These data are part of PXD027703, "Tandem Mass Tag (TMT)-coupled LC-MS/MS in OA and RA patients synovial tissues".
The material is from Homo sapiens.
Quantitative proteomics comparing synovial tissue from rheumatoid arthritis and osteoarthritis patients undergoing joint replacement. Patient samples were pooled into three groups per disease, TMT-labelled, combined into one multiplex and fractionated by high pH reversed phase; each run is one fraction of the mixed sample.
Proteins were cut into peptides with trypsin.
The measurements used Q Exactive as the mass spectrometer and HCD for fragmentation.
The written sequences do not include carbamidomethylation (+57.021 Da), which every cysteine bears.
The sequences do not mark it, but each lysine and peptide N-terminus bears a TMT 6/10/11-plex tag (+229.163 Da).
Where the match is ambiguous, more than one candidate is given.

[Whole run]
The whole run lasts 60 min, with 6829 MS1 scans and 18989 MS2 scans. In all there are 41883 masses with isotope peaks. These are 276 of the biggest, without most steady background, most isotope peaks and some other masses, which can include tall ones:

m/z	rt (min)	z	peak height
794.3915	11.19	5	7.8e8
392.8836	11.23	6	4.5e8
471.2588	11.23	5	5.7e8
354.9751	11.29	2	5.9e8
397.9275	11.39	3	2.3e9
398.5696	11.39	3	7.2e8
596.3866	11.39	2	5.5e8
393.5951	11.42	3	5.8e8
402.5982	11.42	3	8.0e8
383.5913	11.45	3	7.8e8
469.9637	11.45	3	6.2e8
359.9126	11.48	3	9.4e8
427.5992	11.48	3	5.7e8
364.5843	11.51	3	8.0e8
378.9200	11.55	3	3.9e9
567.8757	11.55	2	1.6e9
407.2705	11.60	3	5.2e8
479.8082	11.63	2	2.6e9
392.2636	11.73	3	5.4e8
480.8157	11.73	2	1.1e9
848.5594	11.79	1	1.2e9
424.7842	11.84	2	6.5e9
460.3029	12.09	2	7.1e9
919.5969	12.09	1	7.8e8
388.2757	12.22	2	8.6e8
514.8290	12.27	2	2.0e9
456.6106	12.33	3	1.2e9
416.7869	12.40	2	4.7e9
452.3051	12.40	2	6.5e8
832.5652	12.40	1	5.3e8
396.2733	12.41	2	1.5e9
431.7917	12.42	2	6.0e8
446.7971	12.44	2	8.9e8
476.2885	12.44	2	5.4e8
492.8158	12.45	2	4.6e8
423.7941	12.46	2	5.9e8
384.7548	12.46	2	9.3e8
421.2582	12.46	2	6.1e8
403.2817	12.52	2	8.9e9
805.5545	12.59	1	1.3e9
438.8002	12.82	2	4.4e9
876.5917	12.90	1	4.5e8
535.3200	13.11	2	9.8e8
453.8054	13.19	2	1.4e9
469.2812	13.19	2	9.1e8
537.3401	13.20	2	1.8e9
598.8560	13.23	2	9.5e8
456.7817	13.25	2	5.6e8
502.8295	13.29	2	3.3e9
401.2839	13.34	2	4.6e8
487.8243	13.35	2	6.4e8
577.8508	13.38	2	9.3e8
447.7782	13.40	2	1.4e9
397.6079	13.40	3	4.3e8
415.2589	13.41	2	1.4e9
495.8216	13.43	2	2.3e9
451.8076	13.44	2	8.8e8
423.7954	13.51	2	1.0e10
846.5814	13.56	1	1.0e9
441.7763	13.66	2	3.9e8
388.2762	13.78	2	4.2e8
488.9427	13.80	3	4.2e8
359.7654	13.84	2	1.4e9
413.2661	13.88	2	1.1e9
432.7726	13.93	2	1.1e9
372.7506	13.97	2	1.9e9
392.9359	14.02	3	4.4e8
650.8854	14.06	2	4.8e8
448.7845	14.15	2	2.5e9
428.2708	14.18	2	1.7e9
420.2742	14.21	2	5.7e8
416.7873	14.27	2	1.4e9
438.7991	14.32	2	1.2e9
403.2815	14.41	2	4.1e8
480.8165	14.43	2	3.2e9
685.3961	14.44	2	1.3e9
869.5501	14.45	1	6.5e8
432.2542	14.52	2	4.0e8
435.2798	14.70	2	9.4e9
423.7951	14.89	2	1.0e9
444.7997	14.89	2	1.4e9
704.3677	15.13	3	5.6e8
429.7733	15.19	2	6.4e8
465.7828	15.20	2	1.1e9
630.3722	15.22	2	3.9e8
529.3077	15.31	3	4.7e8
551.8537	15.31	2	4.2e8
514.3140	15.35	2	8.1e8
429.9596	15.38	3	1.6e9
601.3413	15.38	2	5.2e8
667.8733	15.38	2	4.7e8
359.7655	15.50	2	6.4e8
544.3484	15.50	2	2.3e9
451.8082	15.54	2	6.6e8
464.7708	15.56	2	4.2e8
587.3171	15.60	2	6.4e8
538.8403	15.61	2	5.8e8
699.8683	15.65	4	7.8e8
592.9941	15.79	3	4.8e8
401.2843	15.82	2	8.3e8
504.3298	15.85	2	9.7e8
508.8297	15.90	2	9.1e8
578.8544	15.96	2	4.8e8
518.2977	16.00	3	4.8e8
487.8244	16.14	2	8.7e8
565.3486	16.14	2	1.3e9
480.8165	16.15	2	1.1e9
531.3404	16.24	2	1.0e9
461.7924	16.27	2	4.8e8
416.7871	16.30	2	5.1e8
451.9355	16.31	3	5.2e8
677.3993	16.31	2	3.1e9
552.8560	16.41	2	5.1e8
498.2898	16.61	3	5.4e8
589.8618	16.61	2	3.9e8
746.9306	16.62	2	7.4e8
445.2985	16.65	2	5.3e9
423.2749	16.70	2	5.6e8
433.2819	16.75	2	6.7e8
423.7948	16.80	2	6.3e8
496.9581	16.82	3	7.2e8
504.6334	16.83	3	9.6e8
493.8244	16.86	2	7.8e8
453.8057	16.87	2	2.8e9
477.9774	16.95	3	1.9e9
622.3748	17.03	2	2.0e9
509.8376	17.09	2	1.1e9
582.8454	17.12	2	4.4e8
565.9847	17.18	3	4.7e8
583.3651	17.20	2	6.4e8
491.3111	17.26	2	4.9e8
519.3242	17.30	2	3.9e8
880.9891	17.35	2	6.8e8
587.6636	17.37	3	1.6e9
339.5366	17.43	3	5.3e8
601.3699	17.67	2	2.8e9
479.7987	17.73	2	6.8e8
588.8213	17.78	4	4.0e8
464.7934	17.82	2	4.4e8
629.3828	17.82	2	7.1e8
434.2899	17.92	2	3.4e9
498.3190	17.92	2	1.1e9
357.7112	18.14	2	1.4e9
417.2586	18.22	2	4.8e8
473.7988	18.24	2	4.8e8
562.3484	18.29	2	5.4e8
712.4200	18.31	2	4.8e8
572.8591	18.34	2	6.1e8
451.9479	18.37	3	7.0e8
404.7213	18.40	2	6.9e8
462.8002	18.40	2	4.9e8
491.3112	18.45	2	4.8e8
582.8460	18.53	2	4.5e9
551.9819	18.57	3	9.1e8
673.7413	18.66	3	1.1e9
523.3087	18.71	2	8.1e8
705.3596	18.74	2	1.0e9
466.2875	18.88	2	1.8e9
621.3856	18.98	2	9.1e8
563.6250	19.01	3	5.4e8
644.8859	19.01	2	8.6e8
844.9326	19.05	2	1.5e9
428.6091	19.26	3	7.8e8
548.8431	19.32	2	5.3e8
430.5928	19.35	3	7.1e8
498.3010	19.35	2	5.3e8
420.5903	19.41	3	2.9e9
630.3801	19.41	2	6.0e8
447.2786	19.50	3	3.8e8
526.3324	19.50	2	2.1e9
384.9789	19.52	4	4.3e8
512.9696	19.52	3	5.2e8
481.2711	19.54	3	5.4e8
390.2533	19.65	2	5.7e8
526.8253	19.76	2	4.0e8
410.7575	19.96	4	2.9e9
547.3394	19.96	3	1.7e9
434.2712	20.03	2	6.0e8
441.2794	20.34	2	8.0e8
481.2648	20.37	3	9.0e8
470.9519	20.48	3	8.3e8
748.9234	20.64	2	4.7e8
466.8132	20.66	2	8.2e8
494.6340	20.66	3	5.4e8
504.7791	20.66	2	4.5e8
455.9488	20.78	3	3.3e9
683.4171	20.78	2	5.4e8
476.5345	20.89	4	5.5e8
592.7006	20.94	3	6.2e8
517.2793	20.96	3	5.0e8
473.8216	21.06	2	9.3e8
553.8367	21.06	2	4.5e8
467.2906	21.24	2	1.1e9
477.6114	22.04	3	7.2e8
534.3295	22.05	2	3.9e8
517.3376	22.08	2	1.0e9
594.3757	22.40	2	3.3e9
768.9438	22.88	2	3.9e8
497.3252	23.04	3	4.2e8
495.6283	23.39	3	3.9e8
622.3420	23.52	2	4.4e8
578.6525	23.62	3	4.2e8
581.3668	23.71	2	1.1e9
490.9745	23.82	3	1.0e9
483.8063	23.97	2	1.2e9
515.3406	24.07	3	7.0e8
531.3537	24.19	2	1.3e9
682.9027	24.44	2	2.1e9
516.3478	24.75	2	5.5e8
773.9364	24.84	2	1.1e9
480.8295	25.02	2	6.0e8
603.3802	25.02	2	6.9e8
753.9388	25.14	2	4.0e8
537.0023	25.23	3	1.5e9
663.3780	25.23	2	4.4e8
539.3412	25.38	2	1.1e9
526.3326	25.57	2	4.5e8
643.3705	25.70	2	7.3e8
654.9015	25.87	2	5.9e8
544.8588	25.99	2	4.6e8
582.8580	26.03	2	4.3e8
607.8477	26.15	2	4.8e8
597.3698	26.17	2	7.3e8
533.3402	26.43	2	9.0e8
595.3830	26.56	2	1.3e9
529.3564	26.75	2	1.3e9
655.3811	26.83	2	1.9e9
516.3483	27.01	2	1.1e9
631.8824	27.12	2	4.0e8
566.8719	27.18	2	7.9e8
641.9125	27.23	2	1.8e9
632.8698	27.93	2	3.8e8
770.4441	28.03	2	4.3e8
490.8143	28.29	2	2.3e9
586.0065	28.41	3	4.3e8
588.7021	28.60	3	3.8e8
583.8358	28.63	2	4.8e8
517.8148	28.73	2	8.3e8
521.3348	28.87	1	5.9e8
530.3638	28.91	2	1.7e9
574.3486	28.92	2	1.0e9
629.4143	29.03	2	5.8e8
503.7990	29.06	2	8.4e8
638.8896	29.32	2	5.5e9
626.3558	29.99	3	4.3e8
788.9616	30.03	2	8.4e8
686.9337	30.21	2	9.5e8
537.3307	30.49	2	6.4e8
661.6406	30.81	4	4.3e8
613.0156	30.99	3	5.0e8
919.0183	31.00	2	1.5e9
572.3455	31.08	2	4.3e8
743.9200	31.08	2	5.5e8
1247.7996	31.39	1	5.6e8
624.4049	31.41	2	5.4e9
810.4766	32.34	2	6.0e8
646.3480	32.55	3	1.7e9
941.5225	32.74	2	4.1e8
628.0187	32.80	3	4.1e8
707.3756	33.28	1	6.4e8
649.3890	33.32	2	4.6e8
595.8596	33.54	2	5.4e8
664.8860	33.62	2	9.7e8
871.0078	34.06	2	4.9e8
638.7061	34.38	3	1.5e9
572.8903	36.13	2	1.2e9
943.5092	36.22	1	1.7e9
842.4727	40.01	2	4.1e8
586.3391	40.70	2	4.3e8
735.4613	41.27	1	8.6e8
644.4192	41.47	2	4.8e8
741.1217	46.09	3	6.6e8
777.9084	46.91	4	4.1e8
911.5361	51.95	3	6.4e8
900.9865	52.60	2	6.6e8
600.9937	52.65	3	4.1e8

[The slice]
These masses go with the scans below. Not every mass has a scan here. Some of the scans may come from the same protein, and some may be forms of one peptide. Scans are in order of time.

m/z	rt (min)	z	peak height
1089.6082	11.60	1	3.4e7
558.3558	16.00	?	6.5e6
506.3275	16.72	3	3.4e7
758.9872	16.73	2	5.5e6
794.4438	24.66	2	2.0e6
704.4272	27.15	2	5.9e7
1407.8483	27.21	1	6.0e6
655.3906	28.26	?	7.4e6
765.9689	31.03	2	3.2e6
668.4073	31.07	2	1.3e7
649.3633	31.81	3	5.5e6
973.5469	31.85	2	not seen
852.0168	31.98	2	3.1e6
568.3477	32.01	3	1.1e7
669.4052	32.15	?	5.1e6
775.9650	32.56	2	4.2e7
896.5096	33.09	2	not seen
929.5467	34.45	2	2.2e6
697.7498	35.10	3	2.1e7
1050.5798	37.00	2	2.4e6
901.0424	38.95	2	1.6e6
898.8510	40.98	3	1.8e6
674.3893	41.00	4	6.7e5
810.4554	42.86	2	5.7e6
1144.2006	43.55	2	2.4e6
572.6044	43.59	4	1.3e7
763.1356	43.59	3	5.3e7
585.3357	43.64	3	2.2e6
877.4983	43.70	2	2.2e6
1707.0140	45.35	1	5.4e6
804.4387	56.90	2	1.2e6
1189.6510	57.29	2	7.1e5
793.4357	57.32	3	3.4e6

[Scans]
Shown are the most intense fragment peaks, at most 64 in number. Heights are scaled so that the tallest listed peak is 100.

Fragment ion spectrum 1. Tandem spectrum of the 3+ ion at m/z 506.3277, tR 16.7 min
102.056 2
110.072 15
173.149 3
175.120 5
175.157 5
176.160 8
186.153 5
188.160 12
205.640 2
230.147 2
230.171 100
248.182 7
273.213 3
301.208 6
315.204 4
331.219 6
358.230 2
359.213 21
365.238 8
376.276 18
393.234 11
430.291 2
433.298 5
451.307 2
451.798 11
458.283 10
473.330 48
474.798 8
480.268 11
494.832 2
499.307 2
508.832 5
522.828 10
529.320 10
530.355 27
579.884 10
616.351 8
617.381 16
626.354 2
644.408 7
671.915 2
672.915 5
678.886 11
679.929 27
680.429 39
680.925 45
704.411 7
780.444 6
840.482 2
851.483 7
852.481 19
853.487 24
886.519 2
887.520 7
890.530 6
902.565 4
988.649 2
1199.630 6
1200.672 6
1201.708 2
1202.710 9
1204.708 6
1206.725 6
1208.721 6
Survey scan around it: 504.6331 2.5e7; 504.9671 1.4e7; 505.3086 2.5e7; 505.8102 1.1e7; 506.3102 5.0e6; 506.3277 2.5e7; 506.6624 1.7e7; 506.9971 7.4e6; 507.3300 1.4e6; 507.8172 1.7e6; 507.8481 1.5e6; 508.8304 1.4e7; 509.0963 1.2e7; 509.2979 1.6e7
Putative peptide: EVASAKPK (0.99)
Protein: Deoxynucleoside triphosphate triphosphohydrolase SAMHD1 (SAMHD1, Q9Y3Z3)
Fragment ions: 376.276 [y1]; 473.330 [y2]; 988.649 [y5]; 494.832 [y5 2+]; 530.355 [y6 2+]; 579.884 [y7 2+]; 359.213 [b1]; 458.283 [b2]; 529.320 [b3]; 616.351 [b4]; 522.828 [b6 2+]; 331.219 [a1]; 430.291 [a2]; 102.056 [immonium E]; 230.171 [tag ion]

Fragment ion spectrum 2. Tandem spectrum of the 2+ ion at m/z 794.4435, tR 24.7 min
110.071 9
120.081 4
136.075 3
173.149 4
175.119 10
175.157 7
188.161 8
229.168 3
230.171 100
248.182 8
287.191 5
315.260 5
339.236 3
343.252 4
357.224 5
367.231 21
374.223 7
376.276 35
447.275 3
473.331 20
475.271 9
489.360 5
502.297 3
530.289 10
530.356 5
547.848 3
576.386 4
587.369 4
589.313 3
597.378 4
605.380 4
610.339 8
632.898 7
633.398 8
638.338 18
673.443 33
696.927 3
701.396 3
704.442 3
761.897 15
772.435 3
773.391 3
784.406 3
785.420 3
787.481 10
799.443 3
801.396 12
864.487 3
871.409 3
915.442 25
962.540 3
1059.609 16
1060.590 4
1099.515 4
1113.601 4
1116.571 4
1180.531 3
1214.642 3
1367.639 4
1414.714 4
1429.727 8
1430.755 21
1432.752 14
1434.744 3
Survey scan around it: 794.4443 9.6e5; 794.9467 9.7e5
Putative peptide: GSTYYNPSLK (0.99)
Protein: Immunoglobulin heavy variable 4-31 (IGHV4-31, P0DP07) (or a close relative)
Fragment ions: 376.276 [y1]; 489.360 [y2]; 576.386 [y3]; 673.443 [y4]; 787.481 [y5]; 1113.601 [y7]; 1214.642 [y8]; 287.191 [b1]; 374.223 [b2]; 475.271 [b3]; 638.338 [b4]; 801.396 [b5]; 915.442 [b6]; 1099.515 [b8]; 447.275 [a3]; 610.339 [a4]; 136.075 [immonium Y]; 230.171 [tag ion]

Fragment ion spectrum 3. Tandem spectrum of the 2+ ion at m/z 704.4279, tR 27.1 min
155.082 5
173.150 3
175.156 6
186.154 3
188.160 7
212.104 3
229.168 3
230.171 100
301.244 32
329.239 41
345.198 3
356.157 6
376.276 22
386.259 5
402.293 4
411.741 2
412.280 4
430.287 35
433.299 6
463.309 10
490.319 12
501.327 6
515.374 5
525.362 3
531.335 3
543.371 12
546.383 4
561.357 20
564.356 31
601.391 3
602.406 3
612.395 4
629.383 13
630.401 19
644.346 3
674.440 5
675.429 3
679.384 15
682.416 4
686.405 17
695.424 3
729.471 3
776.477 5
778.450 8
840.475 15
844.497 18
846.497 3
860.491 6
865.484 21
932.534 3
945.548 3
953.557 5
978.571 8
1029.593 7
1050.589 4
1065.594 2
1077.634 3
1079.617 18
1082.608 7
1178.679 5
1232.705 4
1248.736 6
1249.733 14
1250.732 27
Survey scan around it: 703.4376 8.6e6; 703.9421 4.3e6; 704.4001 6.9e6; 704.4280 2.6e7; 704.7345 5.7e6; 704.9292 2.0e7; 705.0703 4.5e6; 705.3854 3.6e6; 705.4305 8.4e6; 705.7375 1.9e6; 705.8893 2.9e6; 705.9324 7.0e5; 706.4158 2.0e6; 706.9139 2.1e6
Putative peptide: VTISVDTSK (0.99)
Protein: Immunoglobulin heavy variable 4-31 (IGHV4-31, P0DP07) (or a close relative)
Fragment ions: 376.276 [y1]; 463.309 [y2]; 564.356 [y3]; 679.384 [y4]; 778.450 [y5]; 865.484 [y6]; 978.571 [y7]; 1079.617 [y8]; 329.239 [b1]; 430.287 [b2]; 543.371 [b3]; 630.401 [b4]; 729.471 [b5]; 844.497 [b6]; 945.548 [b7]; 412.280 [b2-H2O]; 525.362 [b3-H2O]; 612.395 [b4-H2O]; 301.244 [a1]; 402.293 [a2]; 515.374 [a3]; 602.406 [a4]; 695.424 [p-H2O 2+]; 230.171 [tag ion]

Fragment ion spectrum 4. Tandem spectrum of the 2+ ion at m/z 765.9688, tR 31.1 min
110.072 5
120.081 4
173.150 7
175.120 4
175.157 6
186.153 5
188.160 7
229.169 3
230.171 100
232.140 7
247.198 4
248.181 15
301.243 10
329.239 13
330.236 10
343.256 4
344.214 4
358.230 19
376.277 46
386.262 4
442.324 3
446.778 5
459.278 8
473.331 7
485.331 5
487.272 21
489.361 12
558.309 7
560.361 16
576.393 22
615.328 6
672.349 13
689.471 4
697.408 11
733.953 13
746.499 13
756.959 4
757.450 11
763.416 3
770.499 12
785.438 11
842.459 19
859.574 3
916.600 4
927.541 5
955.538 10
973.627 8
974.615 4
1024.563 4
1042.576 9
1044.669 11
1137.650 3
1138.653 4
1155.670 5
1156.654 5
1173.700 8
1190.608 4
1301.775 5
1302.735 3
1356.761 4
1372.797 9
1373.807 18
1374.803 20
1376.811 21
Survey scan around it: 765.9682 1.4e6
Putative peptide: QEAGGLGISIK (0.99)
Protein: Beta-2-syntrophin (SNTB2, Q13425)
Fragment ions: 376.277 [y1]; 489.361 [y2]; 576.393 [y3]; 689.471 [y4]; 746.499 [y5]; 916.600 [y7]; 973.627 [y8]; 1044.669 [y9]; 1173.700 [y10]; 358.230 [b1]; 487.272 [b2]; 558.309 [b3]; 615.328 [b4]; 672.349 [b5]; 785.438 [b6]; 842.459 [b7]; 955.538 [b8]; 1042.576 [b9]; 1024.563 [b9-H2O]; 1137.650 [b10-H2O]; 330.236 [a1]; 459.278 [a2]; 756.959 [p-H2O 2+]; 757.450 [p-NH3 2+]; 230.171 [tag ion]; 1138.653 [b10-H2O isotope]

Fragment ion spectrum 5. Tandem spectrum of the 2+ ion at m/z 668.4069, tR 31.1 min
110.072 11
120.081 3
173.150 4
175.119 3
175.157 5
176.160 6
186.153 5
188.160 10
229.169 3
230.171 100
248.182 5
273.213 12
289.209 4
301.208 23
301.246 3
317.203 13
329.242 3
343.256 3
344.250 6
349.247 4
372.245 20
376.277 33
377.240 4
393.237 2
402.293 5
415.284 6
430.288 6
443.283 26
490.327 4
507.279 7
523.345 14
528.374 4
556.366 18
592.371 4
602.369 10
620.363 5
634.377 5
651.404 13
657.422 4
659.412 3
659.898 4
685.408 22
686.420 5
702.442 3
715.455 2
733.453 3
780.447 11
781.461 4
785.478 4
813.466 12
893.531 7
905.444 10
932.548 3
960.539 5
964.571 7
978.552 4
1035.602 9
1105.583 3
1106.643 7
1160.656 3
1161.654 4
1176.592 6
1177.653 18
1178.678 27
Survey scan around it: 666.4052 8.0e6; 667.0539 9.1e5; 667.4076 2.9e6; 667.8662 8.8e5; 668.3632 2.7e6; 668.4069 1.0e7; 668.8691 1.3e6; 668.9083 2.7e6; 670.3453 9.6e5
Putative peptide: AAALEQFK (0.99)
Protein: NAD(P) transhydrogenase, mitochondrial (NNT, Q13423)
Fragment ions: 376.277 [y1]; 523.345 [y2]; 651.404 [y3]; 780.447 [y4]; 893.531 [y5]; 964.571 [y6]; 1035.602 [y7]; 301.208 [b1]; 372.245 [b2]; 443.283 [b3]; 556.366 [b4]; 685.408 [b5]; 813.466 [b6]; 960.539 [b7]; 634.377 [y3-NH3]; 273.213 [a1]; 344.250 [a2]; 415.284 [a3]; 528.374 [a4]; 785.478 [a6]; 932.548 [a7]; 659.898 [p-NH3 2+]; 120.081 [immonium F]; 230.171 [tag ion]

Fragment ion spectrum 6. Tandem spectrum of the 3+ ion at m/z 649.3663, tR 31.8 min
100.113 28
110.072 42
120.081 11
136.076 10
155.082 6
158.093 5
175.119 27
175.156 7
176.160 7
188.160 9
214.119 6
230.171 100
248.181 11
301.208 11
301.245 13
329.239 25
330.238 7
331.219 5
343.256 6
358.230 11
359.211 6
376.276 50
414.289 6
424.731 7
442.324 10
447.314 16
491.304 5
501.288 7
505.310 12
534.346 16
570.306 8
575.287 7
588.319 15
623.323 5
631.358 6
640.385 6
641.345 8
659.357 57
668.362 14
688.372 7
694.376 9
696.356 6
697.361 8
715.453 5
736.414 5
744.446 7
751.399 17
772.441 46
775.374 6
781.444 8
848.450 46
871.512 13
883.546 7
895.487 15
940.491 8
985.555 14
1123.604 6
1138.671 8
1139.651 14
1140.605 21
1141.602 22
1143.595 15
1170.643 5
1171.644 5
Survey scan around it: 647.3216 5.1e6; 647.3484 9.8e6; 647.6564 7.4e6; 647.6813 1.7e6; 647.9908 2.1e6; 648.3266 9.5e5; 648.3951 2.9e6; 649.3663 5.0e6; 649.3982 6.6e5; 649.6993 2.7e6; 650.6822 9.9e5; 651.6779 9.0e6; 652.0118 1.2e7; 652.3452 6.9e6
Putative peptide: EAASAIVNLPGCSAK (0.99)
Protein: Coatomer subunit gamma-1 (COPG1, Q9Y678)
Fragment ions: 376.276 [y1]; 447.314 [y2]; 534.346 [y3]; 694.376 [y4]; 751.399 [y5]; 848.450 [y6]; 424.731 [y6 2+]; 359.211 [b1]; 501.288 [b3]; 588.319 [b4]; 659.357 [b5]; 772.441 [b6]; 871.512 [b7]; 985.555 [b8]; 570.306 [b4-H2O]; 641.345 [b5-H2O]; 331.219 [a1]; 631.358 [a5]; 744.446 [a6]; 230.171 [tag ion]

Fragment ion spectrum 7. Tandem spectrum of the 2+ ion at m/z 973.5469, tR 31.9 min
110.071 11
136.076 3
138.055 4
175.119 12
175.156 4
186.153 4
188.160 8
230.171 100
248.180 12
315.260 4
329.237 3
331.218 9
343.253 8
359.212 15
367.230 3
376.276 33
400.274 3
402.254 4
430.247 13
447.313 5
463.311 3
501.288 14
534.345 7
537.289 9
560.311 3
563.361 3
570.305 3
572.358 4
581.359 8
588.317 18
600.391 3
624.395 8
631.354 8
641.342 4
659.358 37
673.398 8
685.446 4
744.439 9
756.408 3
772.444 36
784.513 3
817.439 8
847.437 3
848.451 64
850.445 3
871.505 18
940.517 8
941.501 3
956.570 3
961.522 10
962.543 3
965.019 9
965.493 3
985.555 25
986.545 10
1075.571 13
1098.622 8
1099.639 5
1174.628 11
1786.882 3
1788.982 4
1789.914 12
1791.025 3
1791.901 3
The same neutral mass as scan 6, in a different charge state and at about the same time. Recurring here: scan 6's b5, b6, b7, b8, y1, y2, y3 and y6.
Putative peptide: EAASAIVNLPGCSAK (0.99)
Protein: Coatomer subunit gamma-1 (COPG1, Q9Y678)
Fragment ions: 376.276 [y1]; 447.313 [y2]; 534.345 [y3]; 848.451 [y6]; 961.522 [y7]; 1075.571 [y8]; 1174.628 [y9]; 359.212 [b1]; 430.247 [b2]; 501.288 [b3]; 588.317 [b4]; 659.358 [b5]; 772.444 [b6]; 871.505 [b7]; 985.555 [b8]; 1098.622 [b9]; 570.305 [b4-H2O]; 641.342 [b5-H2O]; 331.218 [a1]; 402.254 [a2]; 965.019 [p-NH3 2+]; 230.171 [tag ion]

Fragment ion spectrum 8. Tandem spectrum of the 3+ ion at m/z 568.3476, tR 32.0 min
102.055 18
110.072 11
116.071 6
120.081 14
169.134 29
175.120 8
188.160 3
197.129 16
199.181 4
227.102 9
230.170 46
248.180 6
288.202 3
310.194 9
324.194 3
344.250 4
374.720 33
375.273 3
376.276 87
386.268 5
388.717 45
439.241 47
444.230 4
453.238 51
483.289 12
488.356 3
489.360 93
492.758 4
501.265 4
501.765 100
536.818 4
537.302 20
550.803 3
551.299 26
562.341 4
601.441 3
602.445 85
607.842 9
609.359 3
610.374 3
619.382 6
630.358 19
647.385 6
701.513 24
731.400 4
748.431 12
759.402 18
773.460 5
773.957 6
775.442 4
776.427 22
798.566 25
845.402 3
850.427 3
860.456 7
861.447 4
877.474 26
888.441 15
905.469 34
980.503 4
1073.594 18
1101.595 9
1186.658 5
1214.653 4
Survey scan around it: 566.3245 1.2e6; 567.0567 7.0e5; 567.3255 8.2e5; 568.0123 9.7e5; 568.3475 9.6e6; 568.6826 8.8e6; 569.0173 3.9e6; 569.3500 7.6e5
Putative peptide: RGGFEEPVLLK (0.99)
Protein: Deoxynucleoside triphosphate triphosphohydrolase SAMHD1 (SAMHD1, Q9Y3Z3)
Fragment ions: 376.276 [y1]; 489.360 [y2]; 602.445 [y3]; 701.513 [y4]; 798.566 [y5]; 386.268 [b1]; 647.385 [b4]; 324.194 [b4 2+]; 776.427 [b5]; 388.717 [b5 2+]; 905.469 [b6]; 453.238 [b6 2+]; 501.765 [b7 2+]; 1101.595 [b8]; 551.299 [b8 2+]; 607.842 [b9 2+]; 483.289 [b3-NH3]; 630.358 [b4-NH3]; 759.402 [b5-NH3]; 888.441 [b6-NH3]; 444.230 [b6-H2O 2+]; 492.758 [b7-H2O 2+]; 748.431 [a5]; 877.474 [a6]; 1073.594 [a8]; 562.341 [p-H2O 3+]; 169.134 [int PV-CO]; 197.129 [int PV]; 227.102 [int EP]; 102.055 [immonium E]; 120.081 [immonium F]; 230.170 [tag ion]

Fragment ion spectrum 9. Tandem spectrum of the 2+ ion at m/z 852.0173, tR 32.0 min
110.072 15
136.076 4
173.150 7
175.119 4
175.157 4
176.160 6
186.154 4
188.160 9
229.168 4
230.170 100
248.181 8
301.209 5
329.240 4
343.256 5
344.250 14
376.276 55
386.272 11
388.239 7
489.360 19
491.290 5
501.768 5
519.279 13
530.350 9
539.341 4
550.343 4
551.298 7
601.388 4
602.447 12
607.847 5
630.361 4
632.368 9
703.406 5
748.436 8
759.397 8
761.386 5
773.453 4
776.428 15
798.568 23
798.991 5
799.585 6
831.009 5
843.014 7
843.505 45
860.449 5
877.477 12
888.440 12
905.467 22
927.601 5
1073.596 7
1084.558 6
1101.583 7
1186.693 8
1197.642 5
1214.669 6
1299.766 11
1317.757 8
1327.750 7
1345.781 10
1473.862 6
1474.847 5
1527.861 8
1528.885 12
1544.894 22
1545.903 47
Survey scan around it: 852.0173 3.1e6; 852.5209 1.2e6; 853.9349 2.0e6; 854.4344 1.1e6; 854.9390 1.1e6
The same neutral mass as scan 8, in a different charge state and at about the same time. Shared peaks include that scan's b7 2+, b8, b8 2+, b9 2+, y1, y2, y3 and y5.
Putative peptide: RGGFEEPVLLK (0.99)
Protein: Deoxynucleoside triphosphate triphosphohydrolase SAMHD1 (SAMHD1, Q9Y3Z3)
Fragment ions: 376.276 [y1]; 489.360 [y2]; 602.447 [y3]; 798.568 [y5]; 927.601 [y6]; 1317.757 [y10]; 386.272 [b1]; 776.428 [b5]; 905.467 [b6]; 501.768 [b7 2+]; 1101.583 [b8]; 551.298 [b8 2+]; 1214.669 [b9]; 607.847 [b9 2+]; 1327.750 [b10]; 1186.693 [y8-NH3]; 1299.766 [y10-H2O]; 630.361 [b4-NH3]; 759.397 [b5-NH3]; 888.440 [b6-NH3]; 1084.558 [b8-NH3]; 1197.642 [b9-NH3]; 748.436 [a5]; 877.477 [a6]; 1073.596 [a8]; 843.014 [p-H2O 2+]; 843.505 [p-NH3 2+]; 230.170 [tag ion]

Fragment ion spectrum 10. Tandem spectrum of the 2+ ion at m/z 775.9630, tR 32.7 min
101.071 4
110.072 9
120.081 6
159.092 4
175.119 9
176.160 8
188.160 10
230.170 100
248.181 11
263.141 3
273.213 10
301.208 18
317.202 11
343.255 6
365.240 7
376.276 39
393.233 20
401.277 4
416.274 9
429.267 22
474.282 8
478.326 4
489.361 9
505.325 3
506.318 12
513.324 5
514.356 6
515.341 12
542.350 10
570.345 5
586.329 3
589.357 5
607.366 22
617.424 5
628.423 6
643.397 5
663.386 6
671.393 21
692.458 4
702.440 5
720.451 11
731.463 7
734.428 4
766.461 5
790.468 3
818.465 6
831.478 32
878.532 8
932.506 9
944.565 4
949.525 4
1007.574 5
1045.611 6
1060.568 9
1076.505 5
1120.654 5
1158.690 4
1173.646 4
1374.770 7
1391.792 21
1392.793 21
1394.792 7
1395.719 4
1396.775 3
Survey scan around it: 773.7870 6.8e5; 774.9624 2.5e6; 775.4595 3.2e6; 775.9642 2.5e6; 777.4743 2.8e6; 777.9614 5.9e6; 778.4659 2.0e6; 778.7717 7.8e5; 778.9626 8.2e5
Putative peptide: YITLPAGTEK (0.99)
Protein: Rho GTPase-activating protein 4 (ARHGAP4, P98171)
Fragment ions: 376.276 [y1]; 663.386 [y4]; 734.428 [y5]; 831.478 [y6]; 944.565 [y7]; 1045.611 [y8]; 1158.690 [y9]; 393.233 [b1]; 506.318 [b2]; 607.366 [b3]; 720.451 [b4]; 589.357 [b3-H2O]; 702.440 [b4-H2O]; 365.240 [a1]; 478.326 [a2]; 692.458 [a4]; 230.170 [tag ion]

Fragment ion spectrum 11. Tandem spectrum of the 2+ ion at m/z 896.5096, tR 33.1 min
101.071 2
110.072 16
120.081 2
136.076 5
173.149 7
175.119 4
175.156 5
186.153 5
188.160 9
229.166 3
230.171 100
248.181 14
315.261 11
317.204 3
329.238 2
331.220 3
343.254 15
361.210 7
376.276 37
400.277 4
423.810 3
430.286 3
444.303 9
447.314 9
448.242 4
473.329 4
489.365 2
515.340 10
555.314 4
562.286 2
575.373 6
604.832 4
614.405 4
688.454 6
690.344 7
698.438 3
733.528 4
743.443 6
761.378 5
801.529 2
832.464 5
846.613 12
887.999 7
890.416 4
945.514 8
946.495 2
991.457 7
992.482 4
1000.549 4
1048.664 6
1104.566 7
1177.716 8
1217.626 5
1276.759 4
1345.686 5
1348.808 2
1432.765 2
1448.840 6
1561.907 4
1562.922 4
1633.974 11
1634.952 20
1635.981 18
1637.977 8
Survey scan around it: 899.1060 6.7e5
Putative peptide: TVQEQMSALQAK (0.99)
Protein: Kinesin-like protein KIF15 (KIF15, Q9NS87)
Fragment ions: 376.276 [y1]; 447.314 [y2]; 575.373 [y3]; 688.454 [y4]; 331.220 [b1]; 430.286 [b2]; 946.495 [b6]; 1104.566 [b8]; 1217.626 [b9]; 1345.686 [b10]; 887.999 [p-NH3 2+]; 101.071 [immonium Q]; 230.171 [tag ion]
Probably mixed in: LTAVESDLKK [z=2] - 444.303 [b2]; 515.340 [b3]; 614.405 [b4]; 945.514 [b7]; 1177.716 [y6]

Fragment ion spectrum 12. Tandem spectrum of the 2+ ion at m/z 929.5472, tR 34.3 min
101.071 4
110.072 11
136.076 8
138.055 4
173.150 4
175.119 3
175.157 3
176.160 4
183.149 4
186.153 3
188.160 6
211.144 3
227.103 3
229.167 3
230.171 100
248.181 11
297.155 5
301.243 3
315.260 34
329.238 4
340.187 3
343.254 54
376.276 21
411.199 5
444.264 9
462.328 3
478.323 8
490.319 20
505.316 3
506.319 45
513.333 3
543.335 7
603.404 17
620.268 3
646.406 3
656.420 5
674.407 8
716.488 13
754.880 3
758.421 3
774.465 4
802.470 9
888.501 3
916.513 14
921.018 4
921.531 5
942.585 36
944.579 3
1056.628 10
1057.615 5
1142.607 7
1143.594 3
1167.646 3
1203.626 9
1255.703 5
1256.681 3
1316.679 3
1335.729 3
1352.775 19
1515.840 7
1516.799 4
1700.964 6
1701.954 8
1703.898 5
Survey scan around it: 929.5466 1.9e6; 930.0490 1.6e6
Putative peptide: IYPAQNPELLNK (0.99)
Protein: NAD(P) transhydrogenase, mitochondrial (NNT, Q13423)
Fragment ions: 376.276 [y1]; 490.319 [y2]; 603.404 [y3]; 716.488 [y4]; 942.585 [y6]; 1056.628 [y7]; 1352.775 [y10]; 1515.840 [y11]; 758.421 [y11 2+]; 343.254 [b1]; 506.319 [b2]; 674.407 [b4]; 802.470 [b5]; 916.513 [b6]; 1142.607 [b8]; 315.260 [a1]; 478.323 [a2]; 227.103 [int PE]; 297.155 [int PAQ]; 340.187 [int PEL]; 411.199 [int PAQN]; 101.071 [immonium Q]; 136.076 [immonium Y]; 230.171 [tag ion]

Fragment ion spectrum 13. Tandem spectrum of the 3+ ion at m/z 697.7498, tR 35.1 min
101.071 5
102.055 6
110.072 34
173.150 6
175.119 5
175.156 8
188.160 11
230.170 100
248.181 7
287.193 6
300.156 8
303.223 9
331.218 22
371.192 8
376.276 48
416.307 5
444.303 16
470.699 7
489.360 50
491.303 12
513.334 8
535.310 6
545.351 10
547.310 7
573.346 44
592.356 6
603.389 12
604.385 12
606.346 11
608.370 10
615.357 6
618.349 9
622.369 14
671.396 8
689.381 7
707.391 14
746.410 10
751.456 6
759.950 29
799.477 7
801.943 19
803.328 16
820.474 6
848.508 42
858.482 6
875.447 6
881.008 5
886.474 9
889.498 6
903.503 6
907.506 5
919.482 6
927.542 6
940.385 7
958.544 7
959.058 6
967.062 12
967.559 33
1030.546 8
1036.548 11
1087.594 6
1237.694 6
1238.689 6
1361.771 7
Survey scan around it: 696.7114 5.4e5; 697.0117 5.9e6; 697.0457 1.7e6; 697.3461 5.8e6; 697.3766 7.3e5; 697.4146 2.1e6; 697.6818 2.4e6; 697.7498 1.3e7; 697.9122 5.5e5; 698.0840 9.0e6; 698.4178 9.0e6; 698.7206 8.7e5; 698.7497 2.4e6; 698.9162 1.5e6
Putative peptide: TLEPSEKPFDLK (0.99)
Protein: Coatomer subunit gamma-1 (COPG1, Q9Y678)
Fragment ions: 376.276 [y1]; 489.360 [y2]; 604.385 [y3]; 751.456 [y4]; 848.508 [y5]; 603.389 [y6 2+]; 759.950 [y9 2+]; 881.008 [y11 2+]; 331.218 [b1]; 444.303 [b2]; 573.346 [b3]; 886.474 [b6]; 622.369 [b7 2+]; 801.943 [b10 2+]; 858.482 [b11 2+]; 303.223 [a1]; 416.307 [a2]; 545.351 [a3]; 671.396 [int PSEK]; 102.055 [immonium E]; 230.170 [tag ion]

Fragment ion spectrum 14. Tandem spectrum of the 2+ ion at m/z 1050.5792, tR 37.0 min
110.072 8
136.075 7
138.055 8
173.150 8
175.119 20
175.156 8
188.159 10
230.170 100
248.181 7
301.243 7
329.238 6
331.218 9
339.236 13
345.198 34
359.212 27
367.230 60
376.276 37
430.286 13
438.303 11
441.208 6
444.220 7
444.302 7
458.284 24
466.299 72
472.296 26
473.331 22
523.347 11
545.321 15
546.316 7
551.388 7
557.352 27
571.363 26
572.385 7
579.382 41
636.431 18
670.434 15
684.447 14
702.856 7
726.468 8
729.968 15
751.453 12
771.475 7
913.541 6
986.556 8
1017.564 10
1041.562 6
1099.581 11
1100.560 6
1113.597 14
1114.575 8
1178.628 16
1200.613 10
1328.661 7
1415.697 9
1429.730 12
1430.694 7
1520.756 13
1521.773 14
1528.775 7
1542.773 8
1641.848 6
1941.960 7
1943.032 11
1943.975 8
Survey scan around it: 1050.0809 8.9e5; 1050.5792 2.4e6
Putative peptide: HVIPMNPNTDDLFK picked at isotope +1 (0.99)
Protein: Plastin-3 (PLS3, P13797)
Fragment ions: 376.276 [y1]; 523.347 [y2]; 636.431 [y3]; 751.453 [y4]; 1178.628 [y8]; 1520.756 [y11]; 367.230 [b1]; 466.299 [b2]; 579.382 [b3]; 339.236 [a1]; 438.303 [a2]; 551.388 [a3]; 1041.562 [p-NH3 2+]; 110.072 [immonium H]; 230.170 [tag ion]

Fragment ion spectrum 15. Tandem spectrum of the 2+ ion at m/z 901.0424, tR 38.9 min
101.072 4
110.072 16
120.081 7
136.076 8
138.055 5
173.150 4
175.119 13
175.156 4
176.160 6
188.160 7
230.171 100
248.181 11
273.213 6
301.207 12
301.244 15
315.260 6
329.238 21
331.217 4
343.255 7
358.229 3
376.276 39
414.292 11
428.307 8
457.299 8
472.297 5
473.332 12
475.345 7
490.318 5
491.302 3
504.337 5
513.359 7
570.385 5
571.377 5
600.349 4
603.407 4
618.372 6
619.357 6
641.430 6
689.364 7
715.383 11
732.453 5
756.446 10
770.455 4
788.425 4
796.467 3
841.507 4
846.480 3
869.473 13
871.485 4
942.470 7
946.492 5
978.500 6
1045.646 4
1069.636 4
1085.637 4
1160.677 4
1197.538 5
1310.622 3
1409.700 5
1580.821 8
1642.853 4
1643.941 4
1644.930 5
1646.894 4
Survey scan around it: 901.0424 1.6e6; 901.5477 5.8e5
Putative peptide: ALVQN(deam)DTLLQVK (0.99)
Protein: Histone H1.10 (H1-10, Q92522)
Fragment ions: 376.276 [y1]; 475.345 [y2]; 603.407 [y3]; 1045.646 [y7]; 1160.677 [y8]; 301.207 [b1]; 414.292 [b2]; 513.359 [b3]; 756.446 [b5]; 457.299 [y6-NH3 2+]; 273.213 [a1]; 101.072 [immonium Q]; 230.171 [tag ion]

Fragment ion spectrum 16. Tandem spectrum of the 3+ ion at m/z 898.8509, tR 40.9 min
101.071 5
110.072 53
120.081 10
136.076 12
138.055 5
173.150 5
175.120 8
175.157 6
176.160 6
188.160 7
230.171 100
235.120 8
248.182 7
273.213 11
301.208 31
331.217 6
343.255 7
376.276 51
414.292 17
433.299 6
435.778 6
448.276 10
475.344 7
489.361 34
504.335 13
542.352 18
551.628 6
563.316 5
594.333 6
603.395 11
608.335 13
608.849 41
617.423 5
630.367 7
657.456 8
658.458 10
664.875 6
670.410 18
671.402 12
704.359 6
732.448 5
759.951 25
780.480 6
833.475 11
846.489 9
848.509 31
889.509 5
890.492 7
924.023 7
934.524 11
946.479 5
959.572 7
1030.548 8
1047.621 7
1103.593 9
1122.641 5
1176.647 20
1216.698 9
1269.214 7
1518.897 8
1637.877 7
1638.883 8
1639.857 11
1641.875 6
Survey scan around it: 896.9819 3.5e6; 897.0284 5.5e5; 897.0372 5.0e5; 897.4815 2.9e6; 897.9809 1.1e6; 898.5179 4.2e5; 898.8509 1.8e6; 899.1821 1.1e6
Compared with scan 13, the neutral mass is about 603.30 Da heavier. Recurring here: scan 13's y1, y2, y5 and y9 2+. Shifted by that mass, divided by the ion's charge: scan 13's b1 to 934.524 (b6 here), b3 to 1176.647 (b8 here), b7 2+ to 924.023 (b12 2+ here), b10 2+ to 1103.593 (b15 2+ here).
Putative peptide: ALQQYTLEPSEKPFDLK (0.99)
Protein: Coatomer subunit gamma-1 (COPG1, Q9Y678)
Fragment ions: 376.276 [y1]; 489.361 [y2]; 848.509 [y5]; 1518.897 [y9]; 759.951 [y9 2+]; 301.208 [b1]; 414.292 [b2]; 542.352 [b3]; 670.410 [b4]; 833.475 [b5]; 934.524 [b6]; 1176.647 [b8]; 924.023 [b12 2+]; 1103.593 [b15 2+]; 273.213 [a1]; 101.071 [immonium Q]; 120.081 [immonium F]; 136.076 [immonium Y]; 230.171 [tag ion]
Probably mixed in: LATDKNDPHLCDFIETHYLNEQVK [z=4] - 475.344 [y2]; 630.367 [b4]; 732.448 [y4]; 846.489 [y5]; 959.572 [y6]; 1122.641 [y7]; 1216.698 [b7]

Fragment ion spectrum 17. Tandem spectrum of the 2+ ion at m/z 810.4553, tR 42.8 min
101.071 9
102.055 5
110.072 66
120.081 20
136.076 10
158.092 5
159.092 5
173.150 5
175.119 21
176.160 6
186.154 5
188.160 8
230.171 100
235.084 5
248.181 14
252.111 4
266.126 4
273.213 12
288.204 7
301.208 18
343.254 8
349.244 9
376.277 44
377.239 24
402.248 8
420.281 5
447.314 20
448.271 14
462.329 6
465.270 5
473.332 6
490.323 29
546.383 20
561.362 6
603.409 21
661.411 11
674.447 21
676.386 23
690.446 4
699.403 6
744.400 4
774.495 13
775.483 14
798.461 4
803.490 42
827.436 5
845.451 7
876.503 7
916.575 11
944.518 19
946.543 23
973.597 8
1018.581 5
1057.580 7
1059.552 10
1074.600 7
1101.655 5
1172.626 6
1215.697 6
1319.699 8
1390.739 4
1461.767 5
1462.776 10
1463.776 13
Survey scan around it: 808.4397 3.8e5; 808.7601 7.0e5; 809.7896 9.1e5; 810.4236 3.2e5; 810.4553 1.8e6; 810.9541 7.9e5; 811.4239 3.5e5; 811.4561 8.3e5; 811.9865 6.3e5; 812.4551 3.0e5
Putative peptide: AFIDVTAAAENIR (0.99)
Protein: Integrin alpha-6 (ITGA6, P23229)
Fragment ions: 175.119 [y1]; 288.204 [y2]; 402.248 [y3]; 744.400 [y7]; 845.451 [y8]; 944.518 [y9]; 1059.552 [y10]; 1172.626 [y11]; 1319.699 [y12]; 301.208 [b1]; 448.271 [b2]; 561.362 [b3]; 676.386 [b4]; 876.503 [b6]; 1018.581 [b8]; 158.092 [y1-NH3]; 827.436 [y8-H2O]; 273.213 [a1]; 420.281 [a2]; 102.055 [immonium E]; 120.081 [immonium F]; 230.171 [tag ion]

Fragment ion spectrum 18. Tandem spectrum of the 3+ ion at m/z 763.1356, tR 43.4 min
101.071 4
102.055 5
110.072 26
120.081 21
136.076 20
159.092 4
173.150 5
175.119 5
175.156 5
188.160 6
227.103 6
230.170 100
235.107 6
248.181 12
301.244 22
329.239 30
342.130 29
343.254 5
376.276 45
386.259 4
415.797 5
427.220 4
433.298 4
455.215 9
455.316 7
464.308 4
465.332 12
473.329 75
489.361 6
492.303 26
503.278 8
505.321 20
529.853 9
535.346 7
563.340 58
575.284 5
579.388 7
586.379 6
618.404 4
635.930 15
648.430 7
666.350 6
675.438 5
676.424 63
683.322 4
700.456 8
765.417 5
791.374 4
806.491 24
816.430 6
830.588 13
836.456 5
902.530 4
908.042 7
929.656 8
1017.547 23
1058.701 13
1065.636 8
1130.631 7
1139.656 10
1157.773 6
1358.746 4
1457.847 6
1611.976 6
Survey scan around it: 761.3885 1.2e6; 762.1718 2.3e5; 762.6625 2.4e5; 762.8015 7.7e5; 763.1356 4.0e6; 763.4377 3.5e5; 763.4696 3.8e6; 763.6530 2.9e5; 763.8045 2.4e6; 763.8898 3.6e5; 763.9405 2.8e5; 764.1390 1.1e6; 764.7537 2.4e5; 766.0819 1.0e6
Putative peptide: VYALPEDLVEVKPK (0.99)
Protein: Plastin-3 (PLS3, P13797)
Fragment ions: 376.276 [y1]; 473.329 [y2]; 830.588 [y3]; 415.797 [y3 2+]; 929.656 [y4]; 465.332 [y4 2+]; 1058.701 [y5]; 529.853 [y5 2+]; 1157.773 [y6]; 579.388 [y6 2+]; 635.930 [y7 2+]; 1611.976 [y10]; 806.491 [y10 2+]; 329.239 [b1]; 492.303 [b2]; 563.340 [b3]; 676.424 [b4]; 1017.547 [b7]; 1130.631 [b8]; 1358.746 [b10]; 908.042 [b12 2+]; 455.316 [y2-H2O]; 301.244 [a1]; 464.308 [a2]; 535.346 [a3]; 648.430 [a4]; 227.103 [int PE]; 235.107 [int YA]; 342.130 [int PED]; 455.215 [int LPED]; 586.379 [int EVK]; 683.322 [int PEDLVE]; 102.055 [immonium E]; 136.076 [immonium Y]; 230.170 [tag ion]

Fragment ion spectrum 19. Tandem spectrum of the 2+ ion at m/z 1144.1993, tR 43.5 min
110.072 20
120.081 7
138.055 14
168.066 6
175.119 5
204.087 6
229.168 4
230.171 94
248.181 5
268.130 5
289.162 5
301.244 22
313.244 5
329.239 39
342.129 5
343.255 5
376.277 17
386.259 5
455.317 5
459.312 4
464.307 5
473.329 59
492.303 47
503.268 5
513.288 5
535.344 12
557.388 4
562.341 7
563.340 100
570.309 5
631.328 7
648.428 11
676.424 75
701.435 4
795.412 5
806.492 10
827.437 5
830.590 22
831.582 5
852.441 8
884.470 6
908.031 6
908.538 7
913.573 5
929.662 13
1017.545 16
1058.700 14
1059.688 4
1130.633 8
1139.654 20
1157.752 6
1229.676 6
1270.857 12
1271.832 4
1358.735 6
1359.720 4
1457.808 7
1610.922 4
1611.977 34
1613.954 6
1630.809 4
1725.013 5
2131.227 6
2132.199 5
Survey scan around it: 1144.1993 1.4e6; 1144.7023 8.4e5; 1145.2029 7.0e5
The same neutral mass as scan 18, in a different charge state and at about the same time. The peaks in common include that scan's b12 2+, y1, y2, y3, y4, y5, y10 and y10 2+.
Putative peptide: VYALPEDLVEVKPK (0.99)
Protein: Plastin-3 (PLS3, P13797)
Fragment ions: 376.277 [y1]; 473.329 [y2]; 830.590 [y3]; 929.662 [y4]; 1058.700 [y5]; 1270.857 [y7]; 1611.977 [y10]; 806.492 [y10 2+]; 329.239 [b1]; 492.303 [b2]; 563.340 [b3]; 676.424 [b4]; 1017.545 [b7]; 1130.633 [b8]; 1358.735 [b10]; 1457.808 [b11]; 908.031 [b12 2+]; 455.317 [y2-H2O]; 301.244 [a1]; 464.307 [a2]; 535.344 [a3]; 648.428 [a4]; 342.129 [int PED]; 230.171 [tag ion]; 908.538 [b12 2+ isotope]

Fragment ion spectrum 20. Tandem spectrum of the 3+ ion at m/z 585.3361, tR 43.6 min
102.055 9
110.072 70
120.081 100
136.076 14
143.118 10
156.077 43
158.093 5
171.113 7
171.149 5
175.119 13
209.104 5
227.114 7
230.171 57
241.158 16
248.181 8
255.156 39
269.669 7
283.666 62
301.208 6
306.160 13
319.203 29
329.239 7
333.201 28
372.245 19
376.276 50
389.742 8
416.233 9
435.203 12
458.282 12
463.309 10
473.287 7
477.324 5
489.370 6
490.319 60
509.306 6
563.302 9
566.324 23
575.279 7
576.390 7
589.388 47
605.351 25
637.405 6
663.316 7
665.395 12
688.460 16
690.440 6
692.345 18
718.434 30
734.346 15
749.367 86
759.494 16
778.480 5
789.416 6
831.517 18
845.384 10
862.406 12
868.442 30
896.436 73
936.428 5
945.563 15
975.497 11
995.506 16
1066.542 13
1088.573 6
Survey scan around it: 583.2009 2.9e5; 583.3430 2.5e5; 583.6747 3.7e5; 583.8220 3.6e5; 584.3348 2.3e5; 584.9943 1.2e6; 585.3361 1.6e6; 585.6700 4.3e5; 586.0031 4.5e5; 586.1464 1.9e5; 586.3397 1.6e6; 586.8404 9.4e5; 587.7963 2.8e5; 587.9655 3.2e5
Putative peptide: GEFEGFVAVVNK (0.99)
Protein: Dipeptidyl peptidase 3 (DPP3, Q9NY33)
Fragment ions: 376.276 [y1]; 490.319 [y2]; 589.388 [y3]; 688.460 [y4]; 759.494 [y5]; 416.233 [b2]; 563.302 [b3]; 692.345 [b4]; 749.367 [b5]; 896.436 [b6]; 995.506 [b7]; 1066.542 [b8]; 868.442 [a6]; 102.055 [immonium E]; 120.081 [immonium F]; 230.171 [tag ion]

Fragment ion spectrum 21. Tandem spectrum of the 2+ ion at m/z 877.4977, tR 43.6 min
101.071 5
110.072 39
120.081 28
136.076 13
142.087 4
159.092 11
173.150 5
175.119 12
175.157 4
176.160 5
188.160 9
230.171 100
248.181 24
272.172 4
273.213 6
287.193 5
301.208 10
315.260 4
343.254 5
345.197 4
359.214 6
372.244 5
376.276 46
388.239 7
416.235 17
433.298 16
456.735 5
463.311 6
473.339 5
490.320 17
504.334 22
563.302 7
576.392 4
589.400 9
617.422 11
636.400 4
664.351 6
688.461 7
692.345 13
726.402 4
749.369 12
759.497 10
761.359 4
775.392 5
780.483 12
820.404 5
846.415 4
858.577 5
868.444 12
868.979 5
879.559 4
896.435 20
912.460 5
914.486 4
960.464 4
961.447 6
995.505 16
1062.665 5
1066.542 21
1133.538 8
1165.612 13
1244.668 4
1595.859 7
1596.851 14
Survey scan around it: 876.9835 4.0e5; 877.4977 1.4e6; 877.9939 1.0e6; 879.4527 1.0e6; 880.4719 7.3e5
The same neutral mass as scan 20, in a different charge state and at about the same time. Recurring here: scan 20's b5, b6, b7, b8, y1, y2, y4 and y5.
Putative peptide: GEFEGFVAVVNK (0.99)
Protein: Dipeptidyl peptidase 3 (DPP3, Q9NY33)
Fragment ions: 376.276 [y1]; 490.320 [y2]; 688.461 [y4]; 759.497 [y5]; 1062.665 [y8]; 287.193 [b1]; 416.235 [b2]; 563.302 [b3]; 692.345 [b4]; 749.369 [b5]; 896.435 [b6]; 995.505 [b7]; 1066.542 [b8]; 1165.612 [b9]; 388.239 [a2]; 664.351 [a4]; 868.444 [a6]; 868.979 [p-NH3 2+]; 120.081 [immonium F]; 230.171 [tag ion]

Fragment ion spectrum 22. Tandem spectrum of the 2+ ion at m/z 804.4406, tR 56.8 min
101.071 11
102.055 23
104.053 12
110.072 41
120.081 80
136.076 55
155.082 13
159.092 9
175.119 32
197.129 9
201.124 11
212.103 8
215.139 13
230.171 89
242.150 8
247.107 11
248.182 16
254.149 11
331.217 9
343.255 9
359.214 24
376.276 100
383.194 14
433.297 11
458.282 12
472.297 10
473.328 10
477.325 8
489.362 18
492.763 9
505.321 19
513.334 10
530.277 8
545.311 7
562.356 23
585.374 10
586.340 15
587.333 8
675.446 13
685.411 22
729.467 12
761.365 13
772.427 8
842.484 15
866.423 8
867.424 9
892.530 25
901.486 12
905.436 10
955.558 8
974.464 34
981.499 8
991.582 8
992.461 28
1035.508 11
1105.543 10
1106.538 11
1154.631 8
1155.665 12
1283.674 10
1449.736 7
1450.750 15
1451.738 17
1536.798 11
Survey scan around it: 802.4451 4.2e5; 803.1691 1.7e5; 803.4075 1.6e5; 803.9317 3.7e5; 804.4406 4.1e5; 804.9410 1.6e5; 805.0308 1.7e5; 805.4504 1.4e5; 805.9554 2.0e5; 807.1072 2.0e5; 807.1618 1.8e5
Putative peptide: ELLQELAEFMR (0.99)
Protein: Rho GTPase-activating protein 4 (ARHGAP4, P98171)
Fragment ions: 175.119 [y1]; 359.214 [b1]; 472.297 [b2]; 842.484 [b5]; 331.217 [a1]; 101.071 [immonium Q]; 102.055 [immonium E]; 104.053 [immonium M]; 120.081 [immonium F]; 230.171 [tag ion]

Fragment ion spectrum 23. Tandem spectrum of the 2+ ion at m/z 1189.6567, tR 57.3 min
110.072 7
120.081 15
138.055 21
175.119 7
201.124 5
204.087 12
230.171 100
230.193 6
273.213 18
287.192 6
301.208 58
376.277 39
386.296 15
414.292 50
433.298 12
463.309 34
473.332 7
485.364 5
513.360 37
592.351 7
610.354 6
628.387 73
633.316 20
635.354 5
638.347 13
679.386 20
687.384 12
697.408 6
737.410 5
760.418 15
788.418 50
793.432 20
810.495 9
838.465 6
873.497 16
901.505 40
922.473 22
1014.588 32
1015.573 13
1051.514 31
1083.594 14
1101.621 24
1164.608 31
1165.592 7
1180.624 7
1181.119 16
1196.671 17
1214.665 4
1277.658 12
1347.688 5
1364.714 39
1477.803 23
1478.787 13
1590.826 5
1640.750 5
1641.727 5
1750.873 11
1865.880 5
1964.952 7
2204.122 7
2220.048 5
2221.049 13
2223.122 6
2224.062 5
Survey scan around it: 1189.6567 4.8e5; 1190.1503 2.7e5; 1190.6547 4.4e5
Putative peptide: AIVDCIISIIEENSESK (0.90)
Protein: Coatomer subunit gamma-1 (COPG1, Q9Y678)
Fragment ions: 376.277 [y1]; 463.309 [y2]; 592.351 [y3]; 679.386 [y4]; 793.432 [y5]; 922.473 [y6]; 1051.514 [y7]; 1164.608 [y8]; 1364.714 [y10]; 1477.803 [y11]; 301.208 [b1]; 414.292 [b2]; 513.360 [b3]; 628.387 [b4]; 788.418 [b5]; 901.505 [b6]; 1014.588 [b7]; 1101.621 [b8]; 1347.688 [y10-NH3]; 273.213 [a1]; 386.296 [a2]; 485.364 [a3]; 201.124 [int IS]; 230.171 [tag ion]

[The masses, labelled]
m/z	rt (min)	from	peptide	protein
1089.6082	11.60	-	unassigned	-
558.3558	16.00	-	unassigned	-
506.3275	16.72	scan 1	EVASAKPK	SAMHD1
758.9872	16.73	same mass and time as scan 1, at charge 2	EVASAKPK	SAMHD1
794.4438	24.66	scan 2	GSTYYNPSLK	IGHV4-31 (or a close relative)
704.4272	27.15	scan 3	VTISVDTSK	IGHV4-31 (or a close relative)
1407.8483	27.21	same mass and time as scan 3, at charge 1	VTISVDTSK	IGHV4-31 (or a close relative)
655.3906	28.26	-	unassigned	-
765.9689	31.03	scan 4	QEAGGLGISIK	SNTB2
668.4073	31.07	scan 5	AAALEQFK	NNT
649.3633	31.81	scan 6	EAASAIVNLPGCSAK	COPG1
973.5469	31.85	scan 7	EAASAIVNLPGCSAK	COPG1
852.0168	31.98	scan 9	RGGFEEPVLLK	SAMHD1
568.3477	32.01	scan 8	RGGFEEPVLLK	SAMHD1
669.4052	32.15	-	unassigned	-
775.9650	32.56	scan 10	YITLPAGTEK	ARHGAP4
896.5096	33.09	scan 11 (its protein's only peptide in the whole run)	TVQEQMSALQAK	KIF15 (rests on one peptide)
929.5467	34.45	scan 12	IYPAQNPELLNK	NNT
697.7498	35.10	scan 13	TLEPSEKPFDLK	COPG1
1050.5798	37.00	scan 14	HVIPMNPNTDDLFK picked at isotope +1	PLS3
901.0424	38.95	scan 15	ALVQN(deam)DTLLQVK	H1-10
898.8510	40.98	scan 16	ALQQYTLEPSEKPFDLK	COPG1
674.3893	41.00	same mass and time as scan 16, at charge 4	ALQQYTLEPSEKPFDLK	COPG1
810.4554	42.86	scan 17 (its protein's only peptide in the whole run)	AFIDVTAAAENIR	ITGA6 (rests on one peptide)
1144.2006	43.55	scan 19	VYALPEDLVEVKPK	PLS3
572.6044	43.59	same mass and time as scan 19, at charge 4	VYALPEDLVEVKPK	PLS3
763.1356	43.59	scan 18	VYALPEDLVEVKPK	PLS3
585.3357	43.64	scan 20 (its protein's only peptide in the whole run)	GEFEGFVAVVNK	DPP3 (rests on one peptide)
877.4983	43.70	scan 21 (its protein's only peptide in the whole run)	GEFEGFVAVVNK	DPP3 (rests on one peptide)
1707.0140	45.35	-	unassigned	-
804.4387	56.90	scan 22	ELLQELAEFMR	ARHGAP4
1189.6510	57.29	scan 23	AIVDCIISIIEENSESK	COPG1
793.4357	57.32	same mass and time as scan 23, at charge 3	AIVDCIISIIEENSESK	COPG1

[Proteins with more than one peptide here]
- Scans 1, 8 and 9: 2 peptides of Deoxynucleoside triphosphate triphosphohydrolase SAMHD1 (SAMHD1, Q9Y3Z3). These scans cover residues 56-66 and 479-486 of its 626 residues.
- Scans 2 and 3: 2 peptides of Immunoglobulin heavy variable 4-31 (IGHV4-31, P0DP07). These scans cover residues 76-85 and 88-96 of its 118 residues. Each could also come from a close relative.
- Scans 5 and 12: 2 peptides of NAD(P) transhydrogenase, mitochondrial (NNT, Q13423). These scans cover residues 155-166 and 260-267 of its 1086 residues.
- Scans 6, 7, 13, 16 and 23: 4 peptides of Coatomer subunit gamma-1 (COPG1, Q9Y678). These scans cover residues 269-283, 416-432 and 561-577 of its 874 residues.
- Scans 10 and 22: 2 peptides of Rho GTPase-activating protein 4 (ARHGAP4, P98171). These scans cover residues 44-54 and 799-808 of its 946 residues.
- Scans 14, 18 and 19: 2 peptides of Plastin-3 (PLS3, P13797). These scans cover residues 145-158 and 600-613 of its 630 residues.